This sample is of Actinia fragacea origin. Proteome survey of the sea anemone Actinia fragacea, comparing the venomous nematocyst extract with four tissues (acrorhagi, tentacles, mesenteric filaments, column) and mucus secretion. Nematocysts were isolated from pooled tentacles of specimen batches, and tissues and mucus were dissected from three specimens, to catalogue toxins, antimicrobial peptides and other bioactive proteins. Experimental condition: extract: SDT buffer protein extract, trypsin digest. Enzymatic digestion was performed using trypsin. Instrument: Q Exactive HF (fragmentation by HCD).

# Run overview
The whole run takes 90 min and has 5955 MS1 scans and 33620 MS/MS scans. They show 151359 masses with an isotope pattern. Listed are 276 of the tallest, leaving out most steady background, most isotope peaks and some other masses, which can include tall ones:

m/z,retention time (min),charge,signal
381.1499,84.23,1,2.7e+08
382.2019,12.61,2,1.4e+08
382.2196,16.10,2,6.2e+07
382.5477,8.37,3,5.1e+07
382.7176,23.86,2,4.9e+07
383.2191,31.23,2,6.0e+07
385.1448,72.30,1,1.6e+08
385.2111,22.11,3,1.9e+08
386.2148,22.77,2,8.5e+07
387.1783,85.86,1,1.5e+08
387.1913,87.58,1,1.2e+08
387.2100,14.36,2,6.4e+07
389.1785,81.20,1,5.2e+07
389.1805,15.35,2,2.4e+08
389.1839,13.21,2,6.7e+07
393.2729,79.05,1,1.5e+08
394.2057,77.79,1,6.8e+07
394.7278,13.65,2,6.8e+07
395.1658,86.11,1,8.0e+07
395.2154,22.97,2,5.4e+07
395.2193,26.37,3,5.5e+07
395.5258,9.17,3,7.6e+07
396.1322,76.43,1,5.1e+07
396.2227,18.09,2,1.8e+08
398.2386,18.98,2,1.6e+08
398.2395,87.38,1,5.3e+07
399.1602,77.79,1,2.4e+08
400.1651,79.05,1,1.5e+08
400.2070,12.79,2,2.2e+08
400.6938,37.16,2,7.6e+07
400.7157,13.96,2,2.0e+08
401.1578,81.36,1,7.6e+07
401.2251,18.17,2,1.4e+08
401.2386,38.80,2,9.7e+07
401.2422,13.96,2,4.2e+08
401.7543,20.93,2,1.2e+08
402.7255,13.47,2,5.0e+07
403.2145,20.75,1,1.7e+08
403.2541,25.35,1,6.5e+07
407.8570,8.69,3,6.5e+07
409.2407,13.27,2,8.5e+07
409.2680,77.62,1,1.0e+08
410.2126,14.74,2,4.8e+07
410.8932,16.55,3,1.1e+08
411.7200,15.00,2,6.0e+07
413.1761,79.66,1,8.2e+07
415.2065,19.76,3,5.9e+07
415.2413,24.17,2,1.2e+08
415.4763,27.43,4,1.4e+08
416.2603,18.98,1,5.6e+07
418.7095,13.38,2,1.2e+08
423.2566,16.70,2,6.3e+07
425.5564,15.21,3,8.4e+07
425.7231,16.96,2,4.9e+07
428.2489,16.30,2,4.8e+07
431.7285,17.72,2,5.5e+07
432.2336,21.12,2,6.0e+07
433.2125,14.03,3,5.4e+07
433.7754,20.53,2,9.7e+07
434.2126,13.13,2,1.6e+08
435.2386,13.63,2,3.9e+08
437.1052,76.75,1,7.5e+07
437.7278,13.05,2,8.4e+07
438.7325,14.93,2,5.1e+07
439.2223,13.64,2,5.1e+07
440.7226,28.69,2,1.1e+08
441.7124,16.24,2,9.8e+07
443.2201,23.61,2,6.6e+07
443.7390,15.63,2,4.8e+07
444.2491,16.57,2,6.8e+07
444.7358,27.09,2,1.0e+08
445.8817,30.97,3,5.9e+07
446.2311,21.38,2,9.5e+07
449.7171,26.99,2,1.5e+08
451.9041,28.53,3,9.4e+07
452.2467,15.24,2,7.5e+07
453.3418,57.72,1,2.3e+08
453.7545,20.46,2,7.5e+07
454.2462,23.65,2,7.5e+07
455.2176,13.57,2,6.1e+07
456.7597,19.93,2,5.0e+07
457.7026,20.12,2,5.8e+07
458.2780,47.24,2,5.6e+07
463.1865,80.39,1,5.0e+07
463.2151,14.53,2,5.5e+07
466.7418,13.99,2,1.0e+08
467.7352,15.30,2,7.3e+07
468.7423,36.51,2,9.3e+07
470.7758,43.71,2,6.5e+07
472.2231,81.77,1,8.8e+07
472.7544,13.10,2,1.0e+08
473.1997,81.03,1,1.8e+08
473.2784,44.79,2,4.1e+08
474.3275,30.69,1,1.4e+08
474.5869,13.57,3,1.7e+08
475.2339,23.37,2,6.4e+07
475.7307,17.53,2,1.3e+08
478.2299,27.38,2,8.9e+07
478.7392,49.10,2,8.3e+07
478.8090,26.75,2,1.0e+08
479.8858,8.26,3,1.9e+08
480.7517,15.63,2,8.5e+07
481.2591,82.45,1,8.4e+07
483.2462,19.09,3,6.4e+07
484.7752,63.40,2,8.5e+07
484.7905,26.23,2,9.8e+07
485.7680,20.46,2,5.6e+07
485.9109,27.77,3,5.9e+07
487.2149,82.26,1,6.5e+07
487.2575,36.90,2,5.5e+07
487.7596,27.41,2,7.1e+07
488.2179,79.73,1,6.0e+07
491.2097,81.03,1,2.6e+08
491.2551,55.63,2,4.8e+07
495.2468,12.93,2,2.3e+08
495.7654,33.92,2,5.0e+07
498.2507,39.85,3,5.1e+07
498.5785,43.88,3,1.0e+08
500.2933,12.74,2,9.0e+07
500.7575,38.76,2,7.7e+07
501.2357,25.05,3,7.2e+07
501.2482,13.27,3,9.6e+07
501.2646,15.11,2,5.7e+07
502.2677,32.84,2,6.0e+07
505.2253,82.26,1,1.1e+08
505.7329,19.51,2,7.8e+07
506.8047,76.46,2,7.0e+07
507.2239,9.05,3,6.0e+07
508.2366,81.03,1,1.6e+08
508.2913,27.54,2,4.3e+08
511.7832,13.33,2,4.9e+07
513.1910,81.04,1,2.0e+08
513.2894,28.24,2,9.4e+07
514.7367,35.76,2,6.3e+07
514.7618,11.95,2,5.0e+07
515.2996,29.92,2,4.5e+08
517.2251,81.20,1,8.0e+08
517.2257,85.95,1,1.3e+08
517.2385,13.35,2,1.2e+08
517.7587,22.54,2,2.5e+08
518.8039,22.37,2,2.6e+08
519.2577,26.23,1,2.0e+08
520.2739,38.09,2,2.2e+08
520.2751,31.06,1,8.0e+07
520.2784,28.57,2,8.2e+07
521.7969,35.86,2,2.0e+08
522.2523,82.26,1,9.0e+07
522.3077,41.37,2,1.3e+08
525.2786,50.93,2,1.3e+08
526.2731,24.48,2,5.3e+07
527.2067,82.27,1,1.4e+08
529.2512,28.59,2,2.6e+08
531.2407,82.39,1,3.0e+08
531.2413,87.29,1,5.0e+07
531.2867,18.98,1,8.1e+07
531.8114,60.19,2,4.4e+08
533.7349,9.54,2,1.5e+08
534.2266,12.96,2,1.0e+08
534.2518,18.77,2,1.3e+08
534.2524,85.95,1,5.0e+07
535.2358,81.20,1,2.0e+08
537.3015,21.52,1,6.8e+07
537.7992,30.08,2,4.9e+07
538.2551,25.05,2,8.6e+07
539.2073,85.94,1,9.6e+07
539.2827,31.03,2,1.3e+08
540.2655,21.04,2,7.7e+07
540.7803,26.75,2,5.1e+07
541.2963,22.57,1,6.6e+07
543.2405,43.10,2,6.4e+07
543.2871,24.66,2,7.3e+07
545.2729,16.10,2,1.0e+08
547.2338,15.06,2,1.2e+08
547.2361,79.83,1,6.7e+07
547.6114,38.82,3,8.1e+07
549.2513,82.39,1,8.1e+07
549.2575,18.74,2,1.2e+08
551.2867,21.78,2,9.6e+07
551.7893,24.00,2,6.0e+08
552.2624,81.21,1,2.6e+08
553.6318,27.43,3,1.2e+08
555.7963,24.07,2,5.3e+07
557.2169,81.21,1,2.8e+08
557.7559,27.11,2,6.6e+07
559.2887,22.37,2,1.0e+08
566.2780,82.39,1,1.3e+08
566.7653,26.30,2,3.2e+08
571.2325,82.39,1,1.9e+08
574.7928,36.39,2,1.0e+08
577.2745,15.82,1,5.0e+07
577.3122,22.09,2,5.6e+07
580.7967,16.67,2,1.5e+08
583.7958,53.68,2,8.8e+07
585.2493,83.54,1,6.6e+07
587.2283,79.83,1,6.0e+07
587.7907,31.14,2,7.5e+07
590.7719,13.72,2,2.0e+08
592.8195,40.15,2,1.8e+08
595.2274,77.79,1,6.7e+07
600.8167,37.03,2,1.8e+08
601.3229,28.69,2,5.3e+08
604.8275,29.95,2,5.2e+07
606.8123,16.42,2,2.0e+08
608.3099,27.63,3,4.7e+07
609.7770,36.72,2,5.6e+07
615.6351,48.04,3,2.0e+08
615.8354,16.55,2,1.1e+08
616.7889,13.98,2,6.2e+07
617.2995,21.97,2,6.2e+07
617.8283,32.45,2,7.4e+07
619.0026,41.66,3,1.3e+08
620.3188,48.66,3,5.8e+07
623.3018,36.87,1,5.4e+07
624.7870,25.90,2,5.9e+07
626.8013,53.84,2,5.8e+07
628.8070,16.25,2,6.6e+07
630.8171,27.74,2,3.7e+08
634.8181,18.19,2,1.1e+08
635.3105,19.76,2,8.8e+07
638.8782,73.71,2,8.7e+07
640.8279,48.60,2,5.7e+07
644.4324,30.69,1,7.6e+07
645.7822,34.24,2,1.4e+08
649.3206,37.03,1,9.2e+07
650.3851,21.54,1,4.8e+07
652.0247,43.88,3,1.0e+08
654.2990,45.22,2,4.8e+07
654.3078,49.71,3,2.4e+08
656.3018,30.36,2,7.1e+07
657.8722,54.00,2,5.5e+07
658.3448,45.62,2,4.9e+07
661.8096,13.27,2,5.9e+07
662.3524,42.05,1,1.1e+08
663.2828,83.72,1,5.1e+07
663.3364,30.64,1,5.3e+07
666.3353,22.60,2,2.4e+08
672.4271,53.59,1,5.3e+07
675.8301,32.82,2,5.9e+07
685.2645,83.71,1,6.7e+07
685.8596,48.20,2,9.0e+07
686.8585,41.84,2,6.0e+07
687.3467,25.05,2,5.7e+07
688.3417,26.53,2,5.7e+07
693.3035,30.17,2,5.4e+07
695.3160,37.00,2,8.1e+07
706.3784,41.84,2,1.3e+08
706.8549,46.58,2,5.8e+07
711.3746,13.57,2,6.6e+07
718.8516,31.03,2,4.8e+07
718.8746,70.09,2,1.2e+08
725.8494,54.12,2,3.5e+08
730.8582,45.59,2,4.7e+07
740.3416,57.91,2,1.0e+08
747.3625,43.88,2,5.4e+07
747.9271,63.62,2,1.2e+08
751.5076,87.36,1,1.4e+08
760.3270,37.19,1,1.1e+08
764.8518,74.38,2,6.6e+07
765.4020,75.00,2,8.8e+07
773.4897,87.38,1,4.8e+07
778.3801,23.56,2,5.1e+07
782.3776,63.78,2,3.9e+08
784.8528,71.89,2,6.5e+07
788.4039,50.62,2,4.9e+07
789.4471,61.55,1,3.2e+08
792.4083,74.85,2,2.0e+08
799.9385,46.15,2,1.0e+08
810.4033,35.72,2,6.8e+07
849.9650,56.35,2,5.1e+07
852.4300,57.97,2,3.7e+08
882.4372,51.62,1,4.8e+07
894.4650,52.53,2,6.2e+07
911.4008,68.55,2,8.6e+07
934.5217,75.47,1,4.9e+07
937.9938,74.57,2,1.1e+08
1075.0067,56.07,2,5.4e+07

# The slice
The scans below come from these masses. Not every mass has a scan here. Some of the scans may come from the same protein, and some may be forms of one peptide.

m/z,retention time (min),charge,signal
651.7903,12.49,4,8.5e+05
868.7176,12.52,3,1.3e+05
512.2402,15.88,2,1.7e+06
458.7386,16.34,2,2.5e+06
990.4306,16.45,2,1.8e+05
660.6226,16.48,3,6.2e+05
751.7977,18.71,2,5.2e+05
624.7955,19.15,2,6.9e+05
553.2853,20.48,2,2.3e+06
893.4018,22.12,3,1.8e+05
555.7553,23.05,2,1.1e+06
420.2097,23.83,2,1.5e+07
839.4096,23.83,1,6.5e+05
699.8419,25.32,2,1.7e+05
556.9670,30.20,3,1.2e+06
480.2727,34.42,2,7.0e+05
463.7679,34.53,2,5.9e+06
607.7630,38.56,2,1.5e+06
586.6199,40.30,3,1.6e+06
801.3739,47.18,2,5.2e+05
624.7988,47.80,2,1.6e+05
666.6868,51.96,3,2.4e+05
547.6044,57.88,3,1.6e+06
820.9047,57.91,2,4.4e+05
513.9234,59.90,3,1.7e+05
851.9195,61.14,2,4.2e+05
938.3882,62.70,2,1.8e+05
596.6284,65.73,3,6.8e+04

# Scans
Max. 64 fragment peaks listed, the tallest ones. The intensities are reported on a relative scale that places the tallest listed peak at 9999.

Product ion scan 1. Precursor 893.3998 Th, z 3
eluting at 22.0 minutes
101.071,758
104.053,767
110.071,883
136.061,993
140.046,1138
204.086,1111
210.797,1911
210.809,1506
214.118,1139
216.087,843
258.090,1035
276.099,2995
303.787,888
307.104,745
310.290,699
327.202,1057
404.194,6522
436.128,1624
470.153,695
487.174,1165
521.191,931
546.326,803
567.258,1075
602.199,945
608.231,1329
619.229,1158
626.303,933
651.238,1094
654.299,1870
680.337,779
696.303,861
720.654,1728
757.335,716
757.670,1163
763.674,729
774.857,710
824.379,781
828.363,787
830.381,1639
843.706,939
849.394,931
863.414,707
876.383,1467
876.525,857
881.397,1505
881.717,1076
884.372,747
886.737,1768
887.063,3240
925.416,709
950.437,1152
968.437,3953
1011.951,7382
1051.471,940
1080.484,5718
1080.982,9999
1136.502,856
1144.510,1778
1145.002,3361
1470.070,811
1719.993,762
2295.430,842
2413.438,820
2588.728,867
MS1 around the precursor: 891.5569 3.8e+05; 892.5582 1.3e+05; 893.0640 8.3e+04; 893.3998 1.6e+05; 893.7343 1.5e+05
Identified fragments: y20 2+ 13C = 1080.982, y19 2+ = 1011.951, y20 2+ = 1080.484, y18 2+ = 968.437, y21 2+ 13C = 1145.002, precursor-NH3 3+ = 887.063, b3 = 276.099, b6 = 654.299, y21 2+ = 1144.510, precursor-H2O 3+ = 886.737, y16 2+ = 881.397, b3-H2O = 258.090, a6 = 626.303, Imm-H = 110.071, b8 = 828.363, Imm-M = 104.053, Imm-Q = 101.071
Peptide candidates:
* MGSLQHSSSSQRPGQGENLAMTC[Carbamidomethyl]GR with an M+2 precursor (0.90)

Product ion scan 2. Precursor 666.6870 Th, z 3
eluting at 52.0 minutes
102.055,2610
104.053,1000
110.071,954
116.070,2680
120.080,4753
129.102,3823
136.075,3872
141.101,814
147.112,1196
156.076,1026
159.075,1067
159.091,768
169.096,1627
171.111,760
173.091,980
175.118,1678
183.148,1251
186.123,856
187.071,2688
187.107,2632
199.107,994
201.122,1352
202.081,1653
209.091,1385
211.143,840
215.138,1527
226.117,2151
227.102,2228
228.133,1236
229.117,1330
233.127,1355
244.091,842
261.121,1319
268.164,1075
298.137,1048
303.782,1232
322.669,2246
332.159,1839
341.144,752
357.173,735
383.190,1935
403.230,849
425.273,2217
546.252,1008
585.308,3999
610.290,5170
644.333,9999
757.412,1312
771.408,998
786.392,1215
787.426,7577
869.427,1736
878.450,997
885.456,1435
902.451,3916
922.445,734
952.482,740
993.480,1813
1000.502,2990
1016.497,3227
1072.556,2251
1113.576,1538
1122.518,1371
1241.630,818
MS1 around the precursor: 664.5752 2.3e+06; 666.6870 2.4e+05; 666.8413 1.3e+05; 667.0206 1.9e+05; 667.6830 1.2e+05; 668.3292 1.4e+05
Identified fragments: y5 = 644.333, y8 = 1000.502, Imm-E = 102.055, y5 2+ = 322.669, b2-NH3 = 226.117, y7-NH3 = 869.427, y1 = 175.118, y9 = 1113.576, b8 = 885.456, y6 = 757.412, b7 = 786.392, y13 2+ = 771.408, y15 2+ = 878.450, b11 = 1241.630, b3-NH3 = 341.144, int(LNE) = 357.173
Peptide candidates:
* NKDVIESVLNEIPEKDR (0.98)

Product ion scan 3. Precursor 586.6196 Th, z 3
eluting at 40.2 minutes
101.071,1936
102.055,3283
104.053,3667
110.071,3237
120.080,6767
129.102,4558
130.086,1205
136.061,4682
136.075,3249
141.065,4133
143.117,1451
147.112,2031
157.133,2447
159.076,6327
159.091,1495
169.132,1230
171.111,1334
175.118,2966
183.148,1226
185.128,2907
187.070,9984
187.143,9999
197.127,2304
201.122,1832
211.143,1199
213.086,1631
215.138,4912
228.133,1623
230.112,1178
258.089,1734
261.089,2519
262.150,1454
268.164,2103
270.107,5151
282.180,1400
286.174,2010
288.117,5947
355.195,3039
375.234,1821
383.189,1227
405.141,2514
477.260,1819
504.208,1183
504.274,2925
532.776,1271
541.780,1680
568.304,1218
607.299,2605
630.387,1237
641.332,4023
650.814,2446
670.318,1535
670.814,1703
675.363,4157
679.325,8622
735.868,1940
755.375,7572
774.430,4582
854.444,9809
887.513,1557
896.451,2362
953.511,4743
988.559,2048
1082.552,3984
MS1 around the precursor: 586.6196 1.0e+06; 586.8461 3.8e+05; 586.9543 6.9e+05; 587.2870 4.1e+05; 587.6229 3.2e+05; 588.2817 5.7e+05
Identified fragments: int(TL-CO) = 187.143, b2 = 187.070, y7 = 854.444, y12 2+ = 679.325, y6 = 755.375, a2 = 159.076, b3 = 288.117, b3-H2O = 270.107, int(TL) = 215.138, y8 = 953.511, y5 = 641.332, y9 = 1082.552, Imm-M = 104.053, Imm-E = 102.055, Imm-H = 110.071, y1 = 175.118, y4 = 504.274, y10 2+ = 607.299, int(ME) = 261.089, int(GSME) = 405.141, y11 2+ = 650.814, int(TL-H2O) = 197.127, y13 2+ = 735.868, int(LS) = 201.122, y3 = 375.234, y8 2+ = 477.260, y12-NH3 2+ = 670.814, y9 2+ = 541.780, y12-H2O 2+ = 670.318, y2 = 262.150, int(LG-CO) = 143.117, int(LG) = 171.111, y9-H2O 2+ = 532.776, b4-H2O = 383.189
Peptide candidates:
* GETLGSMEVVNHELSR (0.99)

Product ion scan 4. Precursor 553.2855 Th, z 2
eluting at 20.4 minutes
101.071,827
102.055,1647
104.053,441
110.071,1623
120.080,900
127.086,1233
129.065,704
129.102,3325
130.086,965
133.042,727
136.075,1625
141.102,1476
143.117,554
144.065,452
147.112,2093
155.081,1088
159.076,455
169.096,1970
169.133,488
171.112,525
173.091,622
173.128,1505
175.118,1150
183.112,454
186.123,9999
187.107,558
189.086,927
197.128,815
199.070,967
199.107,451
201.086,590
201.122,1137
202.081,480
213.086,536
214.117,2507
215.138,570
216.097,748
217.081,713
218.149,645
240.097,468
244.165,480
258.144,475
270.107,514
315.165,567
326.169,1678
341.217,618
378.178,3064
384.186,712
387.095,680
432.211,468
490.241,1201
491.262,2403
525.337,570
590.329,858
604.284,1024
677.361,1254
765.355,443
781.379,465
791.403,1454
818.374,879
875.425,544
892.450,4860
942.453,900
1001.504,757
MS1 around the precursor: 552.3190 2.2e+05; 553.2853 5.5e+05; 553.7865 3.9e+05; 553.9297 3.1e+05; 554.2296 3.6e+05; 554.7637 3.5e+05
Identified fragments: a2 = 186.123, y8 = 892.450, y1-H2O = 129.102, y3 = 378.178, b2 = 214.117, y4 = 491.262, y1 = 147.112, int(SV-H2O) = 169.096, y7 = 791.403, y6 = 677.361, y2-NH3 = 201.122, y1-NH3 = 130.086, y5 = 590.329, int(TN) = 216.097, Imm-C(cam) = 133.042, y2 = 218.149, b3 = 315.165, int(SV) = 187.107, y8-NH3 = 875.425, int(NS) = 202.081
Peptide candidates:
* NVTNSVIC[Carbamidomethyl]AK (0.99)

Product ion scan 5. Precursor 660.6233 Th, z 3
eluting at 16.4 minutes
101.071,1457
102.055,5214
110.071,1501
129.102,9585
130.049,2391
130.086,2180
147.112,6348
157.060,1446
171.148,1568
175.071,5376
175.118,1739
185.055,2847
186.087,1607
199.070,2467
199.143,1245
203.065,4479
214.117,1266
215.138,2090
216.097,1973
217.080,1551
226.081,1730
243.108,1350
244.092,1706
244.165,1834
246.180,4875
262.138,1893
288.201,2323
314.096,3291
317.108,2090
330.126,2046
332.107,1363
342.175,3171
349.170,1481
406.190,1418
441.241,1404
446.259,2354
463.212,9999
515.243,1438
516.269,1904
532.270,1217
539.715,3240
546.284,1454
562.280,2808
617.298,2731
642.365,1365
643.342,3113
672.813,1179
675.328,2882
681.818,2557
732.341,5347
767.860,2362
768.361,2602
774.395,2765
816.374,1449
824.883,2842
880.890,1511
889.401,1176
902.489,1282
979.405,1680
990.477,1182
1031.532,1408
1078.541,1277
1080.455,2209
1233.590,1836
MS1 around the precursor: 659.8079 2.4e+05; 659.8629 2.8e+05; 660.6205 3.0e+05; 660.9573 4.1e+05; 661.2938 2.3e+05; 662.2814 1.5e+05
Identified fragments: y1-H2O = 129.102, y1 = 147.112, a2 = 175.071, y13 2+ = 732.341, Imm-E = 102.055, y2 = 246.180, b2 = 203.065, b3-H2O = 314.096, y6 = 675.328, b2-H2O = 185.055, y15 2+ = 824.883, y7 = 774.395, y11 2+ = 617.298, y14 2+ 13C = 768.361, y12 2+ = 681.818, int(SE-H2O) = 199.070, y14 2+ = 767.860, y4 = 446.259, y1-NH3 = 130.086, int(EN-CO) = 216.097, y9 2+ = 516.269, y11 = 1233.590, int(EN-H2O) = 226.081, int(EN) = 244.092, int(NA) = 186.087, int(SE) = 217.080, y16-NH3 2+ = 880.890, y15-NH3 2+ = 816.374, y9 = 1031.532, b3 = 332.107, y8 = 902.489, int(VN) = 214.117, y12-H2O 2+ = 672.813, y16 2+ = 889.401
Peptide candidates:
* DSENATESDEKVNDAEVK (0.99)

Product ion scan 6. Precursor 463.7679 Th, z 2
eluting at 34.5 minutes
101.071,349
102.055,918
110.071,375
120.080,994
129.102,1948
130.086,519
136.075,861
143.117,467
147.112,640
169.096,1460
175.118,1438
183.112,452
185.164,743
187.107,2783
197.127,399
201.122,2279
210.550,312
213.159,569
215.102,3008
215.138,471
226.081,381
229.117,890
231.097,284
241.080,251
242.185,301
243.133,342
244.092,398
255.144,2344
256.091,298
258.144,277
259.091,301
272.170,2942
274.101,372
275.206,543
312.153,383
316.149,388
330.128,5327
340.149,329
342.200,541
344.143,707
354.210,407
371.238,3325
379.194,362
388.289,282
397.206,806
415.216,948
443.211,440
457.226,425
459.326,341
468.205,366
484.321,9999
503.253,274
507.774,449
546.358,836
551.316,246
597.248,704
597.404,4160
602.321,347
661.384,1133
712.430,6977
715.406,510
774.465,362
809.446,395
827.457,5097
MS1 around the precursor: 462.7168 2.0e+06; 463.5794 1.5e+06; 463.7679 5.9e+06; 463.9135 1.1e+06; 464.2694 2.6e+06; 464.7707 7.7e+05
Identified fragments: y4 = 484.321, y6 = 712.430, b3 = 330.128, y7 = 827.457, y5 = 597.404, y3 = 371.238, b2 = 215.102, y2 = 272.170, a2 = 187.107, y2-NH3 = 255.144, int(DI-CO) = 201.122, y1 = 175.118, a4 = 415.216, int(DI) = 229.117, int(IV-CO) = 185.164, int(DDI) = 344.143, int(IV) = 213.159, int(DII) = 342.200, b4 = 443.211, int(DDII) = 457.226, y3-NH3 = 354.210, int(VP) = 197.127, y7-H2O = 809.446
Peptide candidates:
* VDDIIVPR (0.99)

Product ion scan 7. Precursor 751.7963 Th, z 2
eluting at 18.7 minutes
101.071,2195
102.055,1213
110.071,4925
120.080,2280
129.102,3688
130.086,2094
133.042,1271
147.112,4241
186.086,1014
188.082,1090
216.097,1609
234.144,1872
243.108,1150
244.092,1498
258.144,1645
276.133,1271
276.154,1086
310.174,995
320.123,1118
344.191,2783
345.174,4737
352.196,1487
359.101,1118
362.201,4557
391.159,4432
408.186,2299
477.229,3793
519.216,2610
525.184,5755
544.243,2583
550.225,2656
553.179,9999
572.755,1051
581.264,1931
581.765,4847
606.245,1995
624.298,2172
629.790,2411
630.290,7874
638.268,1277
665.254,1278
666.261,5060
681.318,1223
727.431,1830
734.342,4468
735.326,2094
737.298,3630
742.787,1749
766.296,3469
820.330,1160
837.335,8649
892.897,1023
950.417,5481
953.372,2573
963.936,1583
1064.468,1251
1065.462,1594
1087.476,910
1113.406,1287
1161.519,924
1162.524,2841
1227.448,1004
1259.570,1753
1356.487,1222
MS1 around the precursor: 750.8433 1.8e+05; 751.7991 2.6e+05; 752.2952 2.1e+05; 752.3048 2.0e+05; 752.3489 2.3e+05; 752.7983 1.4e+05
Identified fragments: b6 = 553.179, y7 = 837.335, a6 = 525.184, y8 = 950.417, b7 = 666.261, Imm-H = 110.071, y1 = 147.112, y1-H2O = 129.102, b8 = 737.298, y6 = 766.296, y4 = 550.225, y9 2+ = 544.243, b10 = 953.372, y1-NH3 = 130.086, precursor-H2O 2+ = 742.787, y2-H2O = 258.144, int(GSA) = 216.097, int(NE) = 244.092, b11 = 1113.406, y5 = 665.254, a7 = 638.268, Imm-C(cam) = 133.042, b13 = 1356.487, Imm-E = 102.055, b9-H2O = 820.330, b4 = 359.101, y2 = 276.154, y10 2+ = 572.755, b12 = 1227.448, y9 = 1087.476
Peptide candidates:
* C[Pyro-carbamidomethyl]GSAGHLATDC[Carbamidomethyl]NEK (0.35)

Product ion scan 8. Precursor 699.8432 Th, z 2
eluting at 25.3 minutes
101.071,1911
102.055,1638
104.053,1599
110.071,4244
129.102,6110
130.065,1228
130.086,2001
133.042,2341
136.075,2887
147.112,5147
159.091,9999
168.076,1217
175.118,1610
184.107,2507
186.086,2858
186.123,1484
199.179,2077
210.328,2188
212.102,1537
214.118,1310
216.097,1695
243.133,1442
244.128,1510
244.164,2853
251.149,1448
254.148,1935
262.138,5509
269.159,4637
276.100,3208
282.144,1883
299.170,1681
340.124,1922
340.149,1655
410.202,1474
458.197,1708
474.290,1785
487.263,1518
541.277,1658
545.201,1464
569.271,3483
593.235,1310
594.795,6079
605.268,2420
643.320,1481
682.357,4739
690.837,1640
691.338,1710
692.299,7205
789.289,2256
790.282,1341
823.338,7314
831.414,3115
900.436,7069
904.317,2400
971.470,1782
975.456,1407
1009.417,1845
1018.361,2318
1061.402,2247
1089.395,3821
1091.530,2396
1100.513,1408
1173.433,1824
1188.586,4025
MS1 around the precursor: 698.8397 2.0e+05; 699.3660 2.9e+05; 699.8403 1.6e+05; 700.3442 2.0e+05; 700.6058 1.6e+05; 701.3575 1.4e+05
Identified fragments: y8 = 900.436, y1-H2O = 129.102, y1 = 147.112, b2 = 186.086, y1-NH3 = 130.086, a1 = 101.071, b3-NH3 = 282.144, y9 = 971.470, precursor-H2O 2+ 13C = 691.338, b3 = 299.170, precursor-H2O 2+ = 690.837, Imm-E = 102.055, b4-H2O = 410.202, y10 = 1100.513, b2-H2O = 168.076
Peptide candidates:
* QGIEAPEGQNDLK (0.80)
* QGIEAPEGQNLDK (0.05)

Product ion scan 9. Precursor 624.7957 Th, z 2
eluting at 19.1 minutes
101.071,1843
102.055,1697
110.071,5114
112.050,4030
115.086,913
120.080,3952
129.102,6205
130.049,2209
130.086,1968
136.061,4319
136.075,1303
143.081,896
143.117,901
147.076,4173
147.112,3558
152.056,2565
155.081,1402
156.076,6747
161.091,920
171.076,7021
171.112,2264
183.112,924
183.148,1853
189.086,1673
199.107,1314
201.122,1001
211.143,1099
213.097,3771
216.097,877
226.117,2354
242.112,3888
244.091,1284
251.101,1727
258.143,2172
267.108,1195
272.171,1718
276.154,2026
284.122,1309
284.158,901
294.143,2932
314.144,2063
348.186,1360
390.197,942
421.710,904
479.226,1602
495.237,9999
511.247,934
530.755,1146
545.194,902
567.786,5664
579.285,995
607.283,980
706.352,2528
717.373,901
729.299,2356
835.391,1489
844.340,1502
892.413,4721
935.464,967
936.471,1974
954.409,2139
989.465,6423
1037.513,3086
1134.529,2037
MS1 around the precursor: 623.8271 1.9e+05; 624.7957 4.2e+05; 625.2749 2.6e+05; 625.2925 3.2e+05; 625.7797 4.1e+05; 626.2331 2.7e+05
Identified fragments: y10 2+ = 495.237, b2-H2O = 171.076, y10 = 989.465, y1-H2O = 129.102, y9 = 892.413, b3-H2O = 242.112, y1 = 147.112, y7 = 706.352, int(APG) = 226.117, y1-NH3 = 130.086, Imm-E = 102.055, b2 = 189.086, y4 = 479.226, y8 = 835.391, y3 = 348.186, int(PGE) = 284.122, int(GEG) = 244.091, y11 2+ = 530.755, int(PGEGGI) = 511.247, a2 = 161.091
Peptide candidates:
* STAPGEGGIMSNK (0.99)

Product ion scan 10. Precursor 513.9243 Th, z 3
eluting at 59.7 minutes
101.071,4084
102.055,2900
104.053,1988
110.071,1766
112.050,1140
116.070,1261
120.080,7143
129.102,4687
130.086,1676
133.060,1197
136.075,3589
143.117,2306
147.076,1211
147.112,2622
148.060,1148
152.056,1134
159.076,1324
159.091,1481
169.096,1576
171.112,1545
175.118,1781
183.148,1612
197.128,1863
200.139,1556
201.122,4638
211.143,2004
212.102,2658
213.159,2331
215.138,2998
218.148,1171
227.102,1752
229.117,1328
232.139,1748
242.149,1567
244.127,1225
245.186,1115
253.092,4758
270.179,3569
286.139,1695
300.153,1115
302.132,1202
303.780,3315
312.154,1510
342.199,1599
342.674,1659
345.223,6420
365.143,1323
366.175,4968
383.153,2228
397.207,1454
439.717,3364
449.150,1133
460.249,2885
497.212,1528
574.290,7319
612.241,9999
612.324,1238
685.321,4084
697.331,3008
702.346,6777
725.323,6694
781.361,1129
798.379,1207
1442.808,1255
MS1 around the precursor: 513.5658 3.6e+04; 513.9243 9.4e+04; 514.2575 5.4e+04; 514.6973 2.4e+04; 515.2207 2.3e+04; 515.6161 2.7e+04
Identified fragments: b5 = 612.241, y5 = 574.290, y6 = 702.346, b6 = 725.323, y3 = 345.223, b3 = 366.175, b2 = 253.092, Imm-Q = 101.071, y6-NH3 = 685.321, a6 = 697.331, y4 = 460.249, Imm-M = 104.053, y1 = 175.118, Imm-H = 110.071, y2 = 232.139, int(DLG) = 286.139, y6-H2O 2+ = 342.674, int(DLL) = 342.199, b4 = 497.212
Peptide candidates:
* DHIMDLLQNDLGR (0.99)

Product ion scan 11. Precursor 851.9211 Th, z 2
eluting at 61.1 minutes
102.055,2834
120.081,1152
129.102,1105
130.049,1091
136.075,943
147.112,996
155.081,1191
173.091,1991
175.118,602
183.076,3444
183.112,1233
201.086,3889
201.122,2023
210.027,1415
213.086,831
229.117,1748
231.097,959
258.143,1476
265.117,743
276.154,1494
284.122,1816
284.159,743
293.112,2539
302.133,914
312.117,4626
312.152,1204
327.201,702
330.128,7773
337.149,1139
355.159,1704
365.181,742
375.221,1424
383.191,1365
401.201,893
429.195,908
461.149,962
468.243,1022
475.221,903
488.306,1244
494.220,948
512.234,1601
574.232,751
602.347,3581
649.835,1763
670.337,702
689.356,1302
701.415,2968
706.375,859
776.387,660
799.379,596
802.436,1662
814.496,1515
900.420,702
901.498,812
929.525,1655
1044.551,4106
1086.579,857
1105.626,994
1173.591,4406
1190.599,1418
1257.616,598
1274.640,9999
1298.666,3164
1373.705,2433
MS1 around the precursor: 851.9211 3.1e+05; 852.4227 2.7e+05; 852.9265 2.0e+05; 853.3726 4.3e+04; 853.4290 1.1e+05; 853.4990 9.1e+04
Identified fragments: y11 = 1274.640, b3 = 330.128, b3-H2O = 312.117, y10 = 1173.591, y9 = 1044.551, b2 = 201.086, y5 = 602.347, b2-H2O = 183.076, y6 = 701.415, a1 = 102.055, y12 = 1373.705, int(VT) = 201.122, a2 = 173.091, int(EV) = 229.117, y8 = 929.525, b5-H2O = 512.234, y7 = 814.496, y2 = 276.154, y2-H2O = 258.143, y3 = 375.221, y4 = 488.306, int(VT-H2O) = 183.112, y1-H2O = 129.102, y1 = 147.112, int(TEDD) = 461.149, int(TE) = 231.097, a3 = 302.133, b4 = 429.195, a4 = 401.201, int(TE-H2O) = 213.086, int(IVN) = 327.201, y11-NH3 = 1257.616
Peptide candidates:
* EAEVTEDDIVNLVEK (0.99)

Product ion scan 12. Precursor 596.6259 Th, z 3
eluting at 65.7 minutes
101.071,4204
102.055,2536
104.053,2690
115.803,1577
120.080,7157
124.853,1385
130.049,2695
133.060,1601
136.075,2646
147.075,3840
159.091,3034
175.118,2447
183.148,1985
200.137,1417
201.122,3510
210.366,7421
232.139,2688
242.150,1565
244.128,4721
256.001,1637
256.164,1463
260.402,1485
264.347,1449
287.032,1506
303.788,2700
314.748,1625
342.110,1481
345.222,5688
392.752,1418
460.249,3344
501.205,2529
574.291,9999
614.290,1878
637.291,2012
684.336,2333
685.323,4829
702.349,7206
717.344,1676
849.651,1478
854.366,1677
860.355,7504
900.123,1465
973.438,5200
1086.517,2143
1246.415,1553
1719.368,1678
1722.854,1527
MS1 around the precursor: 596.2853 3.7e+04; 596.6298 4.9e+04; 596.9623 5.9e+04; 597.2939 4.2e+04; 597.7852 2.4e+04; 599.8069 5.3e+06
Relative to scan 10, the neutral mass is about 248.10 Da heavier. The peaks in common include scan 10's y1, y2, y3, y4, y5 and y6. Shifted by that mass: scan 10's b2 to 501.205 (b4 here), b3 to 614.290 (b5 here), b5 to 860.355 (b7 here), b6 to 973.438 (b8 here).
Identified fragments: y5 = 574.291, b7 = 860.355, y6 = 702.349, Imm-F = 120.080, y3 = 345.222, b8 = 973.438, y6-NH3 = 685.323, Imm-Q = 101.071, y4 = 460.249, Imm-M = 104.053, y2 = 232.139, b4 = 501.205, y1 = 175.118, y6-H2O = 684.336, b9 = 1086.517, b5 = 614.290, int(LQ) = 242.150
Peptide candidates:
* FTDHIMDLLQNDLGR (0.99)

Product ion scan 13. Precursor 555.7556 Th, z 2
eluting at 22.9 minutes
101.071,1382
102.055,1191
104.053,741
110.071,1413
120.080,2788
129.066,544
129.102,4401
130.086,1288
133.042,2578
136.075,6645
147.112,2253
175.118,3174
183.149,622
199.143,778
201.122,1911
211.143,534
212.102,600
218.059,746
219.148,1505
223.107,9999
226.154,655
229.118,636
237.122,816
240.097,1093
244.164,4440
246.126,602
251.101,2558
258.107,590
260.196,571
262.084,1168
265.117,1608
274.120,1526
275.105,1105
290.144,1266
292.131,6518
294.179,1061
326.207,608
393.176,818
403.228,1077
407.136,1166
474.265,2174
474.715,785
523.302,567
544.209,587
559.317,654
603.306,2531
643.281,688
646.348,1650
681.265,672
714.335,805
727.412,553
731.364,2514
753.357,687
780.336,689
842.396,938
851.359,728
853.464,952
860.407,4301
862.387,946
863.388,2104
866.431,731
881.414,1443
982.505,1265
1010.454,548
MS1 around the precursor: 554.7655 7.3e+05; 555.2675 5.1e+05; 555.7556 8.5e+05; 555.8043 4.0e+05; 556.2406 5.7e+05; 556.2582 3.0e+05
Identified fragments: a2 = 223.107, Imm-Y = 136.075, y7 = 860.407, y1 = 175.118, b2 = 251.101, y5 = 603.306, y6 = 731.364, y4 = 474.265, Imm-Q = 101.071, y2 = 290.144, Imm-E = 102.055, y3 = 403.228, y7-H2O = 842.396, y6-NH3 = 714.335
Peptide candidates:
* SYEQEALDR (0.99)

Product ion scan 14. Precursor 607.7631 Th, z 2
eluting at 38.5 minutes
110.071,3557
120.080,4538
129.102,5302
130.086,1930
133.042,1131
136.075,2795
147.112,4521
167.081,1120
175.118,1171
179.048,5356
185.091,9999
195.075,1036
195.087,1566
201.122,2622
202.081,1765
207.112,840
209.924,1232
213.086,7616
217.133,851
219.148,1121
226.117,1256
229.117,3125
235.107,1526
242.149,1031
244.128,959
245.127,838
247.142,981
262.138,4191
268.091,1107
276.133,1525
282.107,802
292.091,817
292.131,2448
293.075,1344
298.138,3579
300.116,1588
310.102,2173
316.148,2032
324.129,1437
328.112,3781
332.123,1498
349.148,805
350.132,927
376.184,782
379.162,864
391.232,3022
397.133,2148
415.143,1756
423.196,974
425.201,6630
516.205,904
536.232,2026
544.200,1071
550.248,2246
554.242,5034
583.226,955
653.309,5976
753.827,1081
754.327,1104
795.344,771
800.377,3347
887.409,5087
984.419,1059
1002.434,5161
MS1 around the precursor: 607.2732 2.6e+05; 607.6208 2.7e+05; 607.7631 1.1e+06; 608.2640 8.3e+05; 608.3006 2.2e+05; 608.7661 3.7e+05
Identified fragments: a2 = 185.091, b2 = 213.086, y3 = 425.201, y5 = 653.309, y1-H2O = 129.102, y8 = 1002.434, y7 = 887.409, y4 = 554.242, Imm-F = 120.080, y1 = 147.112, y2 = 262.138, b3 = 328.112, y6 = 800.377, int(VE) = 229.117, Imm-Y = 136.075, int(VE-CO) = 201.122, y9 2+ = 550.248, b3-H2O = 310.102, b4-H2O = 397.133, y4-H2O = 536.232, y1-NH3 = 130.086, b4 = 415.143, a3 = 300.116, int(SF) = 235.107, int(DSF-H2O) = 332.123, int(FV-CO) = 219.148, b5-H2O = 544.200, y8-H2O = 984.419, b2-H2O = 195.075, int(FV) = 247.142, y2-H2O = 244.128, int(DSF) = 350.132, int(SF-CO) = 207.112, int(FVE) = 376.184
Peptide candidates:
* DPDSFVEYDK (0.99)

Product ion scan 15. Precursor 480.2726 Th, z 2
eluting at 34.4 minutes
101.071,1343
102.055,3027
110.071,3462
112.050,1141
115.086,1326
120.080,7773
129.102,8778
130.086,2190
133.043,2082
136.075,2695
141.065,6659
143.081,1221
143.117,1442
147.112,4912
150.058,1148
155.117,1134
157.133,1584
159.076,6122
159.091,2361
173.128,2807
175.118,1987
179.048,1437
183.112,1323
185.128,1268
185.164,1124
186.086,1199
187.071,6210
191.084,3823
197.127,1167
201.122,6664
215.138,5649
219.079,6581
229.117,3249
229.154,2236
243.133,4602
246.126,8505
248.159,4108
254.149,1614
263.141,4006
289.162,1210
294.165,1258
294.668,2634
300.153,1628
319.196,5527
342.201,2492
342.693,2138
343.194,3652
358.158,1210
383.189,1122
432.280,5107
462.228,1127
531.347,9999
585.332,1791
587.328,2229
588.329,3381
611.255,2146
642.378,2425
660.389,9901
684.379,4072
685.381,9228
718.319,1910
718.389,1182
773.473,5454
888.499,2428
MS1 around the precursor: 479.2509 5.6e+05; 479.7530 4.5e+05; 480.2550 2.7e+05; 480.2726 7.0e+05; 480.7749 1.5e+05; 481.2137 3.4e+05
Identified fragments: y5 = 531.347, y6 = 660.389, y1-H2O = 129.102, b2 = 187.071, a2 = 159.076, y3 = 319.196, y7 = 773.473, y4 = 432.280, y1 = 147.112, y2 = 248.159, Imm-E = 102.055, int(LEV) = 342.201, y8 = 888.499, y6-H2O = 642.378, y1-NH3 = 130.086, b3 = 300.153, int(DLE) = 358.158
Peptide candidates:
* ADLEVLATK (0.99)

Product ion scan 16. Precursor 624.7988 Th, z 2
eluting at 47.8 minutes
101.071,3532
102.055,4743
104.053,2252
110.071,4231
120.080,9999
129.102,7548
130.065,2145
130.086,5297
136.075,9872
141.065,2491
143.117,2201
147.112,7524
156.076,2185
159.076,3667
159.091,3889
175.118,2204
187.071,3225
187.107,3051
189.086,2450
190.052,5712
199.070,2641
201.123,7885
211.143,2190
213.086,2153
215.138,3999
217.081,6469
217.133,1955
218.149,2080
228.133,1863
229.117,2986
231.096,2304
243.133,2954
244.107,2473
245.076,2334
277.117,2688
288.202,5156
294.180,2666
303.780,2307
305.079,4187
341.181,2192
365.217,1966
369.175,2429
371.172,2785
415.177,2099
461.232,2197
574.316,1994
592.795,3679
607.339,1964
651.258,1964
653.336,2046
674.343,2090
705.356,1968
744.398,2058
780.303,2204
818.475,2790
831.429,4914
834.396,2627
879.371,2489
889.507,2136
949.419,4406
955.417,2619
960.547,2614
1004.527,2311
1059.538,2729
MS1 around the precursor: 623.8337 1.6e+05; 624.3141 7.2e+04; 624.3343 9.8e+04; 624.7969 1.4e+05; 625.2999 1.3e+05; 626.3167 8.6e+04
Identified fragments: Imm-F = 120.080, y1-H2O = 129.102, y1 = 147.112, b1 = 190.052, y1-NH3 = 130.086, y7 = 831.429, Imm-E = 102.055, Imm-H = 110.071, b2 = 305.079, precursor-CH4SO 2+ = 592.795, y9 = 1059.538, y2 = 294.180, b8 = 955.417, Imm-M = 104.053, y6 = 744.398, y3 = 365.217, y5 = 607.339
Peptide candidates:
* [Acetyl]-M[Oxidation]DLSHIEAFK (0.99)

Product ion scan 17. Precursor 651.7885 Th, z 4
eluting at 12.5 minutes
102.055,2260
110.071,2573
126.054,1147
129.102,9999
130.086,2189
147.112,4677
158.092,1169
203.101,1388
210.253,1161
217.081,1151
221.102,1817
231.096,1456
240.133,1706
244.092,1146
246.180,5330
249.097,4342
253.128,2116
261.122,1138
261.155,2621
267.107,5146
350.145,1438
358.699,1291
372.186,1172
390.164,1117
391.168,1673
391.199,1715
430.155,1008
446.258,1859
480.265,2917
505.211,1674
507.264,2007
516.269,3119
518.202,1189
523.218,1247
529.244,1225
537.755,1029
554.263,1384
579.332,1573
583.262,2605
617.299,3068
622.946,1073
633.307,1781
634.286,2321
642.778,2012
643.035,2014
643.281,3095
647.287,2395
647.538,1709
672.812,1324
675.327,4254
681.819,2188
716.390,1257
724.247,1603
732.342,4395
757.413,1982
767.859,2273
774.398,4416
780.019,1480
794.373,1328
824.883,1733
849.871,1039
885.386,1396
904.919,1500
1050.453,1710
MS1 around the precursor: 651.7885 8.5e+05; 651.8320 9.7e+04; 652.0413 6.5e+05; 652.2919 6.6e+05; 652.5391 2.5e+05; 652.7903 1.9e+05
Compared with scan 5, the neutral mass is about 624.28 Da heavier. Shared peaks include scan 5's y6, y7, y9 2+, y11 2+, y12 2+, y13 2+, y14 2+ and y15 2+.
Identified fragments: y1-H2O = 129.102, y2 = 246.180, b2 = 267.107, y1 = 147.112, y7 = 774.398, y13 2+ = 732.342, b2-H2O = 249.097, y6 = 675.327, y9 2+ = 516.269, y11 2+ = 617.299, Imm-H = 110.071, precursor-H2O 4+ = 647.287, y14 2+ = 767.859, a1 = 102.055, y1-NH3 = 130.086, y12 2+ = 681.819, y9-H2O 2+ = 507.264, y4 = 446.258, y15 2+ = 824.883, precursor-NH3 4+ = 647.538, y21 3+ = 780.019, int(TE) = 231.096, b3-H2O = 350.145, int(TE-CO) = 203.101, y12-H2O 2+ = 672.812, int(SE) = 217.081, int(EN) = 244.092, int(NDAE) = 430.155
Peptide candidates:
* EHTEKDSENATESDEKVNDAEVK (0.90)

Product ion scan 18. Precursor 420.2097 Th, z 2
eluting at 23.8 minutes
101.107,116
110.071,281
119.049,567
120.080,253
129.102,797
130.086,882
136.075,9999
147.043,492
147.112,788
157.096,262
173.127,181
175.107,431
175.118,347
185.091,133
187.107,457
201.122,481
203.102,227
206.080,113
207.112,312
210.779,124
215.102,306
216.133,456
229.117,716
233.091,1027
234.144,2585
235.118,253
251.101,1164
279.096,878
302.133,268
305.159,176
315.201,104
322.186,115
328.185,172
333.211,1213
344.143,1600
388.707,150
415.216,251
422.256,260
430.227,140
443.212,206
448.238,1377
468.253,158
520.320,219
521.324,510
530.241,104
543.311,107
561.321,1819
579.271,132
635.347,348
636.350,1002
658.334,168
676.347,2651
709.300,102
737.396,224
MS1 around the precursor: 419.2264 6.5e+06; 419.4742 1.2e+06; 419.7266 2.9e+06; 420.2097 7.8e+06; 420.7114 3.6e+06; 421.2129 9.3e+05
Identified fragments: Imm-Y = 136.075, y6 = 676.347, y2 = 234.144, y5 = 561.321, int(DID) = 344.143, y4 = 448.238, y3 = 333.211, a2 = 251.101, y1-NH3 = 130.086, b2 = 279.096, y1-H2O = 129.102, y1 = 147.112, int(DI) = 229.117, int(DI-CO) = 201.122, int(VS) = 187.107, y2-H2O = 216.133, int(DV) = 215.102, int(DVS) = 302.133, int(IDVS) = 415.216, int(DIDV) = 443.212, int(IDV) = 328.185, y6-H2O = 658.334, y4-H2O = 430.227, Imm-K = 101.107, y5-H2O = 543.311, y3-H2O = 315.201
Peptide candidates:
* YDIDVSK (0.99)

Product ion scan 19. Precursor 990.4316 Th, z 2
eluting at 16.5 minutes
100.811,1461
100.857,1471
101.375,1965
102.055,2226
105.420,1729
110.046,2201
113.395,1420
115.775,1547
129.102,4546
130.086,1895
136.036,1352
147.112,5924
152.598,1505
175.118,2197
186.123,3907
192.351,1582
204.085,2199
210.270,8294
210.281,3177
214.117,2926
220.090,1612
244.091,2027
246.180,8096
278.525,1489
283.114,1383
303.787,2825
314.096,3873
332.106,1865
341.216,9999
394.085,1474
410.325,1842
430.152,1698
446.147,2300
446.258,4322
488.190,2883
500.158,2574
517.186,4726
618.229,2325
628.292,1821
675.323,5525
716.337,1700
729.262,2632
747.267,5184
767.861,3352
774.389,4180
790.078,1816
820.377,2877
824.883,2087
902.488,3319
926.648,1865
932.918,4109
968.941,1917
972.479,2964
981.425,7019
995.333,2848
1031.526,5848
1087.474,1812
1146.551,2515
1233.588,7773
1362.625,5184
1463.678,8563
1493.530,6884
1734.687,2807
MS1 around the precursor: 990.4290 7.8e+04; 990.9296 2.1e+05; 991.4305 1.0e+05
The same neutral mass as scan 5, at another charge and at about the same time. The peaks in common include scan 5's y4, y6, y7, y8, y9, y11, y14 2+ and y15 2+.
Identified fragments: y13 = 1463.678, y2 = 246.180, y11 = 1233.588, precursor-H2O 2+ = 981.425, y1 = 147.112, y9 = 1031.526, y6 = 675.323, b7 = 747.267, y12 = 1362.625, b5 = 517.186, y1-H2O = 129.102, y4 = 446.258, y7 = 774.389, y17 2+ = 932.918, int(VN-CO) = 186.123, b3-H2O = 314.096, y14 2+ = 767.861, y8 = 902.488, int(VN) = 214.117, b16 = 1734.687, b7-H2O = 729.262, b5-NH3 = 500.158, y10 = 1146.551, b6 = 618.229, b4 = 446.147, Imm-E = 102.055, y15 2+ = 824.883, int(EN) = 244.091, y1-NH3 = 130.086, b3 = 332.106, int(NDAE) = 430.152
Peptide candidates:
* DSENATESDEKVNDAEVK (0.99)

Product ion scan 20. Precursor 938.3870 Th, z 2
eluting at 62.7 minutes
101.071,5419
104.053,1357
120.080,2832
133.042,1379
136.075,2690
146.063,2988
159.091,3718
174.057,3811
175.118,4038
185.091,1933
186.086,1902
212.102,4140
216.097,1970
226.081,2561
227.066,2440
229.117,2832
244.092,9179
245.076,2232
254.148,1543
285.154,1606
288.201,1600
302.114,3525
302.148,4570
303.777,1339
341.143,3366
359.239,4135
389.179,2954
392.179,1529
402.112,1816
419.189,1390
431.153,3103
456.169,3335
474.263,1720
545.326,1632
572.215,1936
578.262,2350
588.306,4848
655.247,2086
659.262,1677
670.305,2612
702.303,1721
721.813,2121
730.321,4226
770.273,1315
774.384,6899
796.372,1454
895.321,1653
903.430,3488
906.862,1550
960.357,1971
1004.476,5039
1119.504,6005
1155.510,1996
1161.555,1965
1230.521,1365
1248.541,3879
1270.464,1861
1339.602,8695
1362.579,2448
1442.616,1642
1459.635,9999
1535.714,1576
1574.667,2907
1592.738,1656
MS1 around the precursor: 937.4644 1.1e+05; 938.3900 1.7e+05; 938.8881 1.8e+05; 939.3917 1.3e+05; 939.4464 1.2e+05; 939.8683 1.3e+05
Identified fragments: y12 = 1459.635, int(QD) = 244.092, y6 = 774.384, y9 = 1119.504, Imm-Q = 101.071, y8 = 1004.476, y5 = 588.306, y12 2+ = 730.321, int(PN) = 212.102, y3 = 359.239, y1 = 175.118, y10 = 1248.541, b1 = 174.057, Imm-W = 159.091, b2 = 302.114, y7 = 903.430, int(QDP) = 341.143, int(DPNE) = 456.169, a1 = 146.063, y13 = 1574.667, y11 = 1362.579, int(ED-H2O) = 227.066, int(ED) = 245.076, y12-NH3 2+ = 721.813, int(QD-CO) = 216.097, b10-H2O = 1270.464, y4 = 474.263, y12-NH3 = 1442.616, y2 = 288.201, y10-H2O = 1230.521, Imm-M = 104.053
Peptide candidates:
* [Acetyl]-MQDPNEDTEWNDALR (0.99)

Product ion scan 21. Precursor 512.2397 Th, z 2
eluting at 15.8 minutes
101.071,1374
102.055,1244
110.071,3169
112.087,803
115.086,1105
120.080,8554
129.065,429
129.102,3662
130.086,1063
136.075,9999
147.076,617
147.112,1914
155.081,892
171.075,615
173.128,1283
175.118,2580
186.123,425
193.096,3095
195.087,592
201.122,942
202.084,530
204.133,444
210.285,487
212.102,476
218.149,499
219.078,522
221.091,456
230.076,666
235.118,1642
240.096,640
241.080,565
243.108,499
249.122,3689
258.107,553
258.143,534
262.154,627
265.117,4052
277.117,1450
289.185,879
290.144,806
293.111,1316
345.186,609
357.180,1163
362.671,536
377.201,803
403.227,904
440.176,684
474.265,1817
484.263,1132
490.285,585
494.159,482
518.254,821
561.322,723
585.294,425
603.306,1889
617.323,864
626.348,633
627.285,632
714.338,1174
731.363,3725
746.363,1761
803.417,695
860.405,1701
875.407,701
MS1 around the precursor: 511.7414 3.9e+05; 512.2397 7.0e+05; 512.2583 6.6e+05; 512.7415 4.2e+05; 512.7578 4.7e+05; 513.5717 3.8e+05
Compared with scan 13, this peptide measures about 87.03 Da lighter. Shared peaks include that scan's y1, y2, y3, y4, y5, y6 and y7.
Identified fragments: Imm-Y = 136.075, a2 = 265.117, y6 = 731.363, y1 = 175.118, y5 = 603.306, y4 = 474.265, y7 = 860.405, Imm-Q = 101.071, b2 = 293.111, Imm-E = 102.055, y6-NH3 = 714.338, y6-H2O 2+ = 357.180, y3 = 403.227, y2 = 290.144, Imm-R-NH3 = 112.087, y5-H2O = 585.294
Peptide candidates:
* YEQEALDR (0.99)

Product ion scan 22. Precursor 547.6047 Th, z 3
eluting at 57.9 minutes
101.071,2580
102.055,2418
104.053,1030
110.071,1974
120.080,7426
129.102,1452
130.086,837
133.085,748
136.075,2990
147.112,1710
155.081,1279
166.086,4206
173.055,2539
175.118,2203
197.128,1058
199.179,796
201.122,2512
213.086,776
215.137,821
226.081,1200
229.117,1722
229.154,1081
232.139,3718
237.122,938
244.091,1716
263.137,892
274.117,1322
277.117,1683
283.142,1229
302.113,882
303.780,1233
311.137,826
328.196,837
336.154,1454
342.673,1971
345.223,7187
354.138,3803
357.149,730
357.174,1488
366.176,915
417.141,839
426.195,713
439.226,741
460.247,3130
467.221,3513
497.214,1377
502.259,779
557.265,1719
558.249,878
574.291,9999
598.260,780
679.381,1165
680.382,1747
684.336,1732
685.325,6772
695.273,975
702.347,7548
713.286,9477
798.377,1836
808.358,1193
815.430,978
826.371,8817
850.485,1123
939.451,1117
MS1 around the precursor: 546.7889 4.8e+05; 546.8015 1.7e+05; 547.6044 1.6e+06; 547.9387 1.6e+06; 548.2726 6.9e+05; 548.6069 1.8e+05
Relative to scan 10, this peptide measures about 101.04 Da heavier. Shared peaks include scan 10's y1, y2, y3, y4, y5 and y6. Moved by the same mass: that scan's b2 to 354.138 (b3 here), b3 to 467.221 (b4 here), b4 to 598.260 (b5 here), b5 to 713.286 (b6 here), b6 to 826.371 (b7 here).
Identified fragments: y5 = 574.291, b6 = 713.286, b7 = 826.371, y6 = 702.347, y3 = 345.223, y6-NH3 = 685.325, b3 = 354.138, y2 = 232.139, b4 = 467.221, y4 = 460.247, Imm-Q = 101.071, int(DL-CO) = 201.122, y1 = 175.118, Imm-H = 110.071, y6-H2O 2+ = 342.673, a7 = 798.377, y6-H2O = 684.336, int(DL) = 229.117, y5-NH3 = 557.265, int(DHIM) = 497.214, b7-H2O = 808.358, b8 = 939.451, Imm-M = 104.053, y7 = 815.430, b6-H2O = 695.273, int(DHI) = 366.176, y3-NH3 = 328.196, b5 = 598.260, a4 = 439.226, b6 2+ = 357.149
Peptide candidates:
* TDHIMDLLQNDLGR (0.99)

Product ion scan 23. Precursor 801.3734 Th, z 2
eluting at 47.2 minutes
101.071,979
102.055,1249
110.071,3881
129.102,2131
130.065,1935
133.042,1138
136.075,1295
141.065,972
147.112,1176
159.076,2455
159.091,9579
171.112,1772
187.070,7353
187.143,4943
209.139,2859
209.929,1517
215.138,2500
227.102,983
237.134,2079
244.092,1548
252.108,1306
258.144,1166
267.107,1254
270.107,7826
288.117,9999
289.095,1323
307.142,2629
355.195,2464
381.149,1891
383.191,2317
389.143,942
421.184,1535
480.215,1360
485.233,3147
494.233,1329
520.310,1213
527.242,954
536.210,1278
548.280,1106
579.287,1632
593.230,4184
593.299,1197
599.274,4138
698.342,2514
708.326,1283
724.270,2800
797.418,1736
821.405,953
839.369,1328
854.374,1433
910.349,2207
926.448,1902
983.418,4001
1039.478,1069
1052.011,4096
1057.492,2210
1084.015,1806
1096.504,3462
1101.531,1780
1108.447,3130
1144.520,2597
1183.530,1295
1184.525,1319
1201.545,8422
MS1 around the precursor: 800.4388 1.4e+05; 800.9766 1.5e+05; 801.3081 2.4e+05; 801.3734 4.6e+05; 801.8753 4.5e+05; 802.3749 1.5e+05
Relative to scan 3, the neutral mass is about 156.10 Da lighter. The peaks in common include that scan's b2 and b3. Shifted by that mass: that scan's y5 to 485.233 (y4 here), y6 to 599.274 (y5 here), y7 to 698.342 (y6 here), y8 to 797.418 (y7 here), y9 to 926.448 (y8 here).
Identified fragments: b3 = 288.117, y11 = 1201.545, b3-H2O = 270.107, b2 = 187.070, int(TL-CO) = 187.143, y5 = 599.274, Imm-H = 110.071, y4 = 485.233, y10 = 1144.520, y6 = 698.342, int(TL) = 215.138, a2 = 159.076, b4-H2O = 383.191, y9 = 1057.492, y8 = 926.448, int(NHE) = 381.149, int(LG) = 171.112, y7 = 797.418, int(VNHE) = 480.215, int(NHEL) = 494.233, y11-NH3 = 1184.525, int(NH) = 252.108, y11-H2O = 1183.530, int(HE) = 267.107, Imm-E = 102.055, int(LGS) = 258.144, y9-H2O = 1039.478, b6-H2O = 527.242
Peptide candidates:
* GETLGSMEVVNHELS (0.99)

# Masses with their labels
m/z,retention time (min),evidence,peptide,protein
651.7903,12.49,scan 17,EHTEKDSENATESDEKVNDAEVK,Protein DEK-like (A0A6P8ITV5)
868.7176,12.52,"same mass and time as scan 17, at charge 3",EHTEKDSENATESDEKVNDAEVK,Protein DEK-like (A0A6P8ITV5)
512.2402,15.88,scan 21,YEQEALDR,Uncharacterized protein LOC116296441 (A0A6P8HYA7)
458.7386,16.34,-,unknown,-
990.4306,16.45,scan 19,DSENATESDEKVNDAEVK,Protein DEK-like (A0A6P8ITV5)
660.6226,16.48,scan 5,DSENATESDEKVNDAEVK,Protein DEK-like (A0A6P8ITV5)
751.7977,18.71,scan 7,C[Pyro-carbamidomethyl]GSAGHLATDC[Carbamidomethyl]NEK (only a guess),"Branchpoint-bridging protein (A0A6P8IBH1), if the peptide is right"
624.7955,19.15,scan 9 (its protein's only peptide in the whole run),STAPGEGGIMSNK,Translocon-associated protein subunit beta (A0A6P8IZF9) (rests on one peptide)
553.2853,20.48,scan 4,NVTNSVIC[Carbamidomethyl]AK,Branchpoint-bridging protein (A0A6P8IBH1)
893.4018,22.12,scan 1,MGSLQHSSSSQRPGQGENLAMTC[Carbamidomethyl]GR with an M+2 precursor,Uncharacterized protein LOC116296441 (A0A6P8HYA7)
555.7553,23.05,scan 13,SYEQEALDR,Uncharacterized protein LOC116296441 (A0A6P8HYA7)
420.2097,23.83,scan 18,YDIDVSK,60S ribosomal protein L23a-like (A0A6P8H086)
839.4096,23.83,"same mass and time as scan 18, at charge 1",YDIDVSK,60S ribosomal protein L23a-like (A0A6P8H086)
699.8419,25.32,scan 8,QGIEAPEGQNDLK (uncertain),"Branchpoint-bridging protein (A0A6P8IBH1), if the peptide is right"
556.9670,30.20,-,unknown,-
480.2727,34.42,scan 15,ADLEVLATK,"Propionyl-CoA carboxylase beta chain, mitochondrial (A0A6P8H929)"
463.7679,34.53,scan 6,VDDIIVPR,"Propionyl-CoA carboxylase beta chain, mitochondrial (A0A6P8H929)"
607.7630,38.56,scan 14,DPDSFVEYDK,"Propionyl-CoA carboxylase beta chain, mitochondrial (A0A6P8H929)"
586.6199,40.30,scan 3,GETLGSMEVVNHELSR,Protein DEK-like (A0A6P8ITV5)
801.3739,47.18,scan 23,GETLGSMEVVNHELS,Protein DEK-like (A0A6P8ITV5)
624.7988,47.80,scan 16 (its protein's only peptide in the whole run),[Acetyl]-M[Oxidation]DLSHIEAFK,UTP--glucose-1-phosphate uridylyltransferase (A0A6P8HQL2) (rests on one peptide)
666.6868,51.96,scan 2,NKDVIESVLNEIPEKDR,Serine/threonine-protein phosphatase 6 regulatory subunit 3-like (A0A6P8IGW5)
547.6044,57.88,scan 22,TDHIMDLLQNDLGR,Prominin-1-A-like isoform X1 (A0A6P8HTV5)
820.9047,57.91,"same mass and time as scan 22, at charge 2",TDHIMDLLQNDLGR,Prominin-1-A-like isoform X1 (A0A6P8HTV5)
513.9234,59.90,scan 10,DHIMDLLQNDLGR,Prominin-1-A-like isoform X1 (A0A6P8HTV5)
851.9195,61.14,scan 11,EAEVTEDDIVNLVEK,Phosducin-like protein 3 (A0A6P8HBB9)
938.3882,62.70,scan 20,[Acetyl]-MQDPNEDTEWNDALR,Phosducin-like protein 3 (A0A6P8HBB9)
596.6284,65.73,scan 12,FTDHIMDLLQNDLGR,Prominin-1-A-like isoform X1 (A0A6P8HTV5)

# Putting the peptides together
- Scans 1, 13 and 21: 3 peptides of Uncharacterized protein LOC116296441 (LOC116296441, A0A6P8HYA7, Actinia tenebrosa). These scans cover residues 438-446 and 479-503 of its 870 residues.
- Scans 3, 5, 17, 19 and 23: 4 peptides of Protein DEK-like (LOC116304107, A0A6P8ITV5, Actinia tenebrosa). These scans cover residues 20-42 and 112-127 of its 327 residues.
- Scans 6, 14 and 15: 3 peptides of Propionyl-CoA carboxylase beta chain, mitochondrial (LOC116286817, A0A6P8H929, Actinia tenebrosa). These scans cover residues 85-94, 449-456 and 464-472 of its 486 residues.
- Scans 10, 12 and 22: 3 peptides of Prominin-1-A-like isoform X1 (LOC116292800, A0A6P8HTV5, Actinia tenebrosa). These scans cover residues 758-772 of its 878 residues.
- Scans 11 and 20: 2 peptides of Phosducin-like protein 3 (LOC116290070, A0A6P8HBB9, Actinia tenebrosa). These scans cover residues 1-15 and 26-40 of its 241 residues.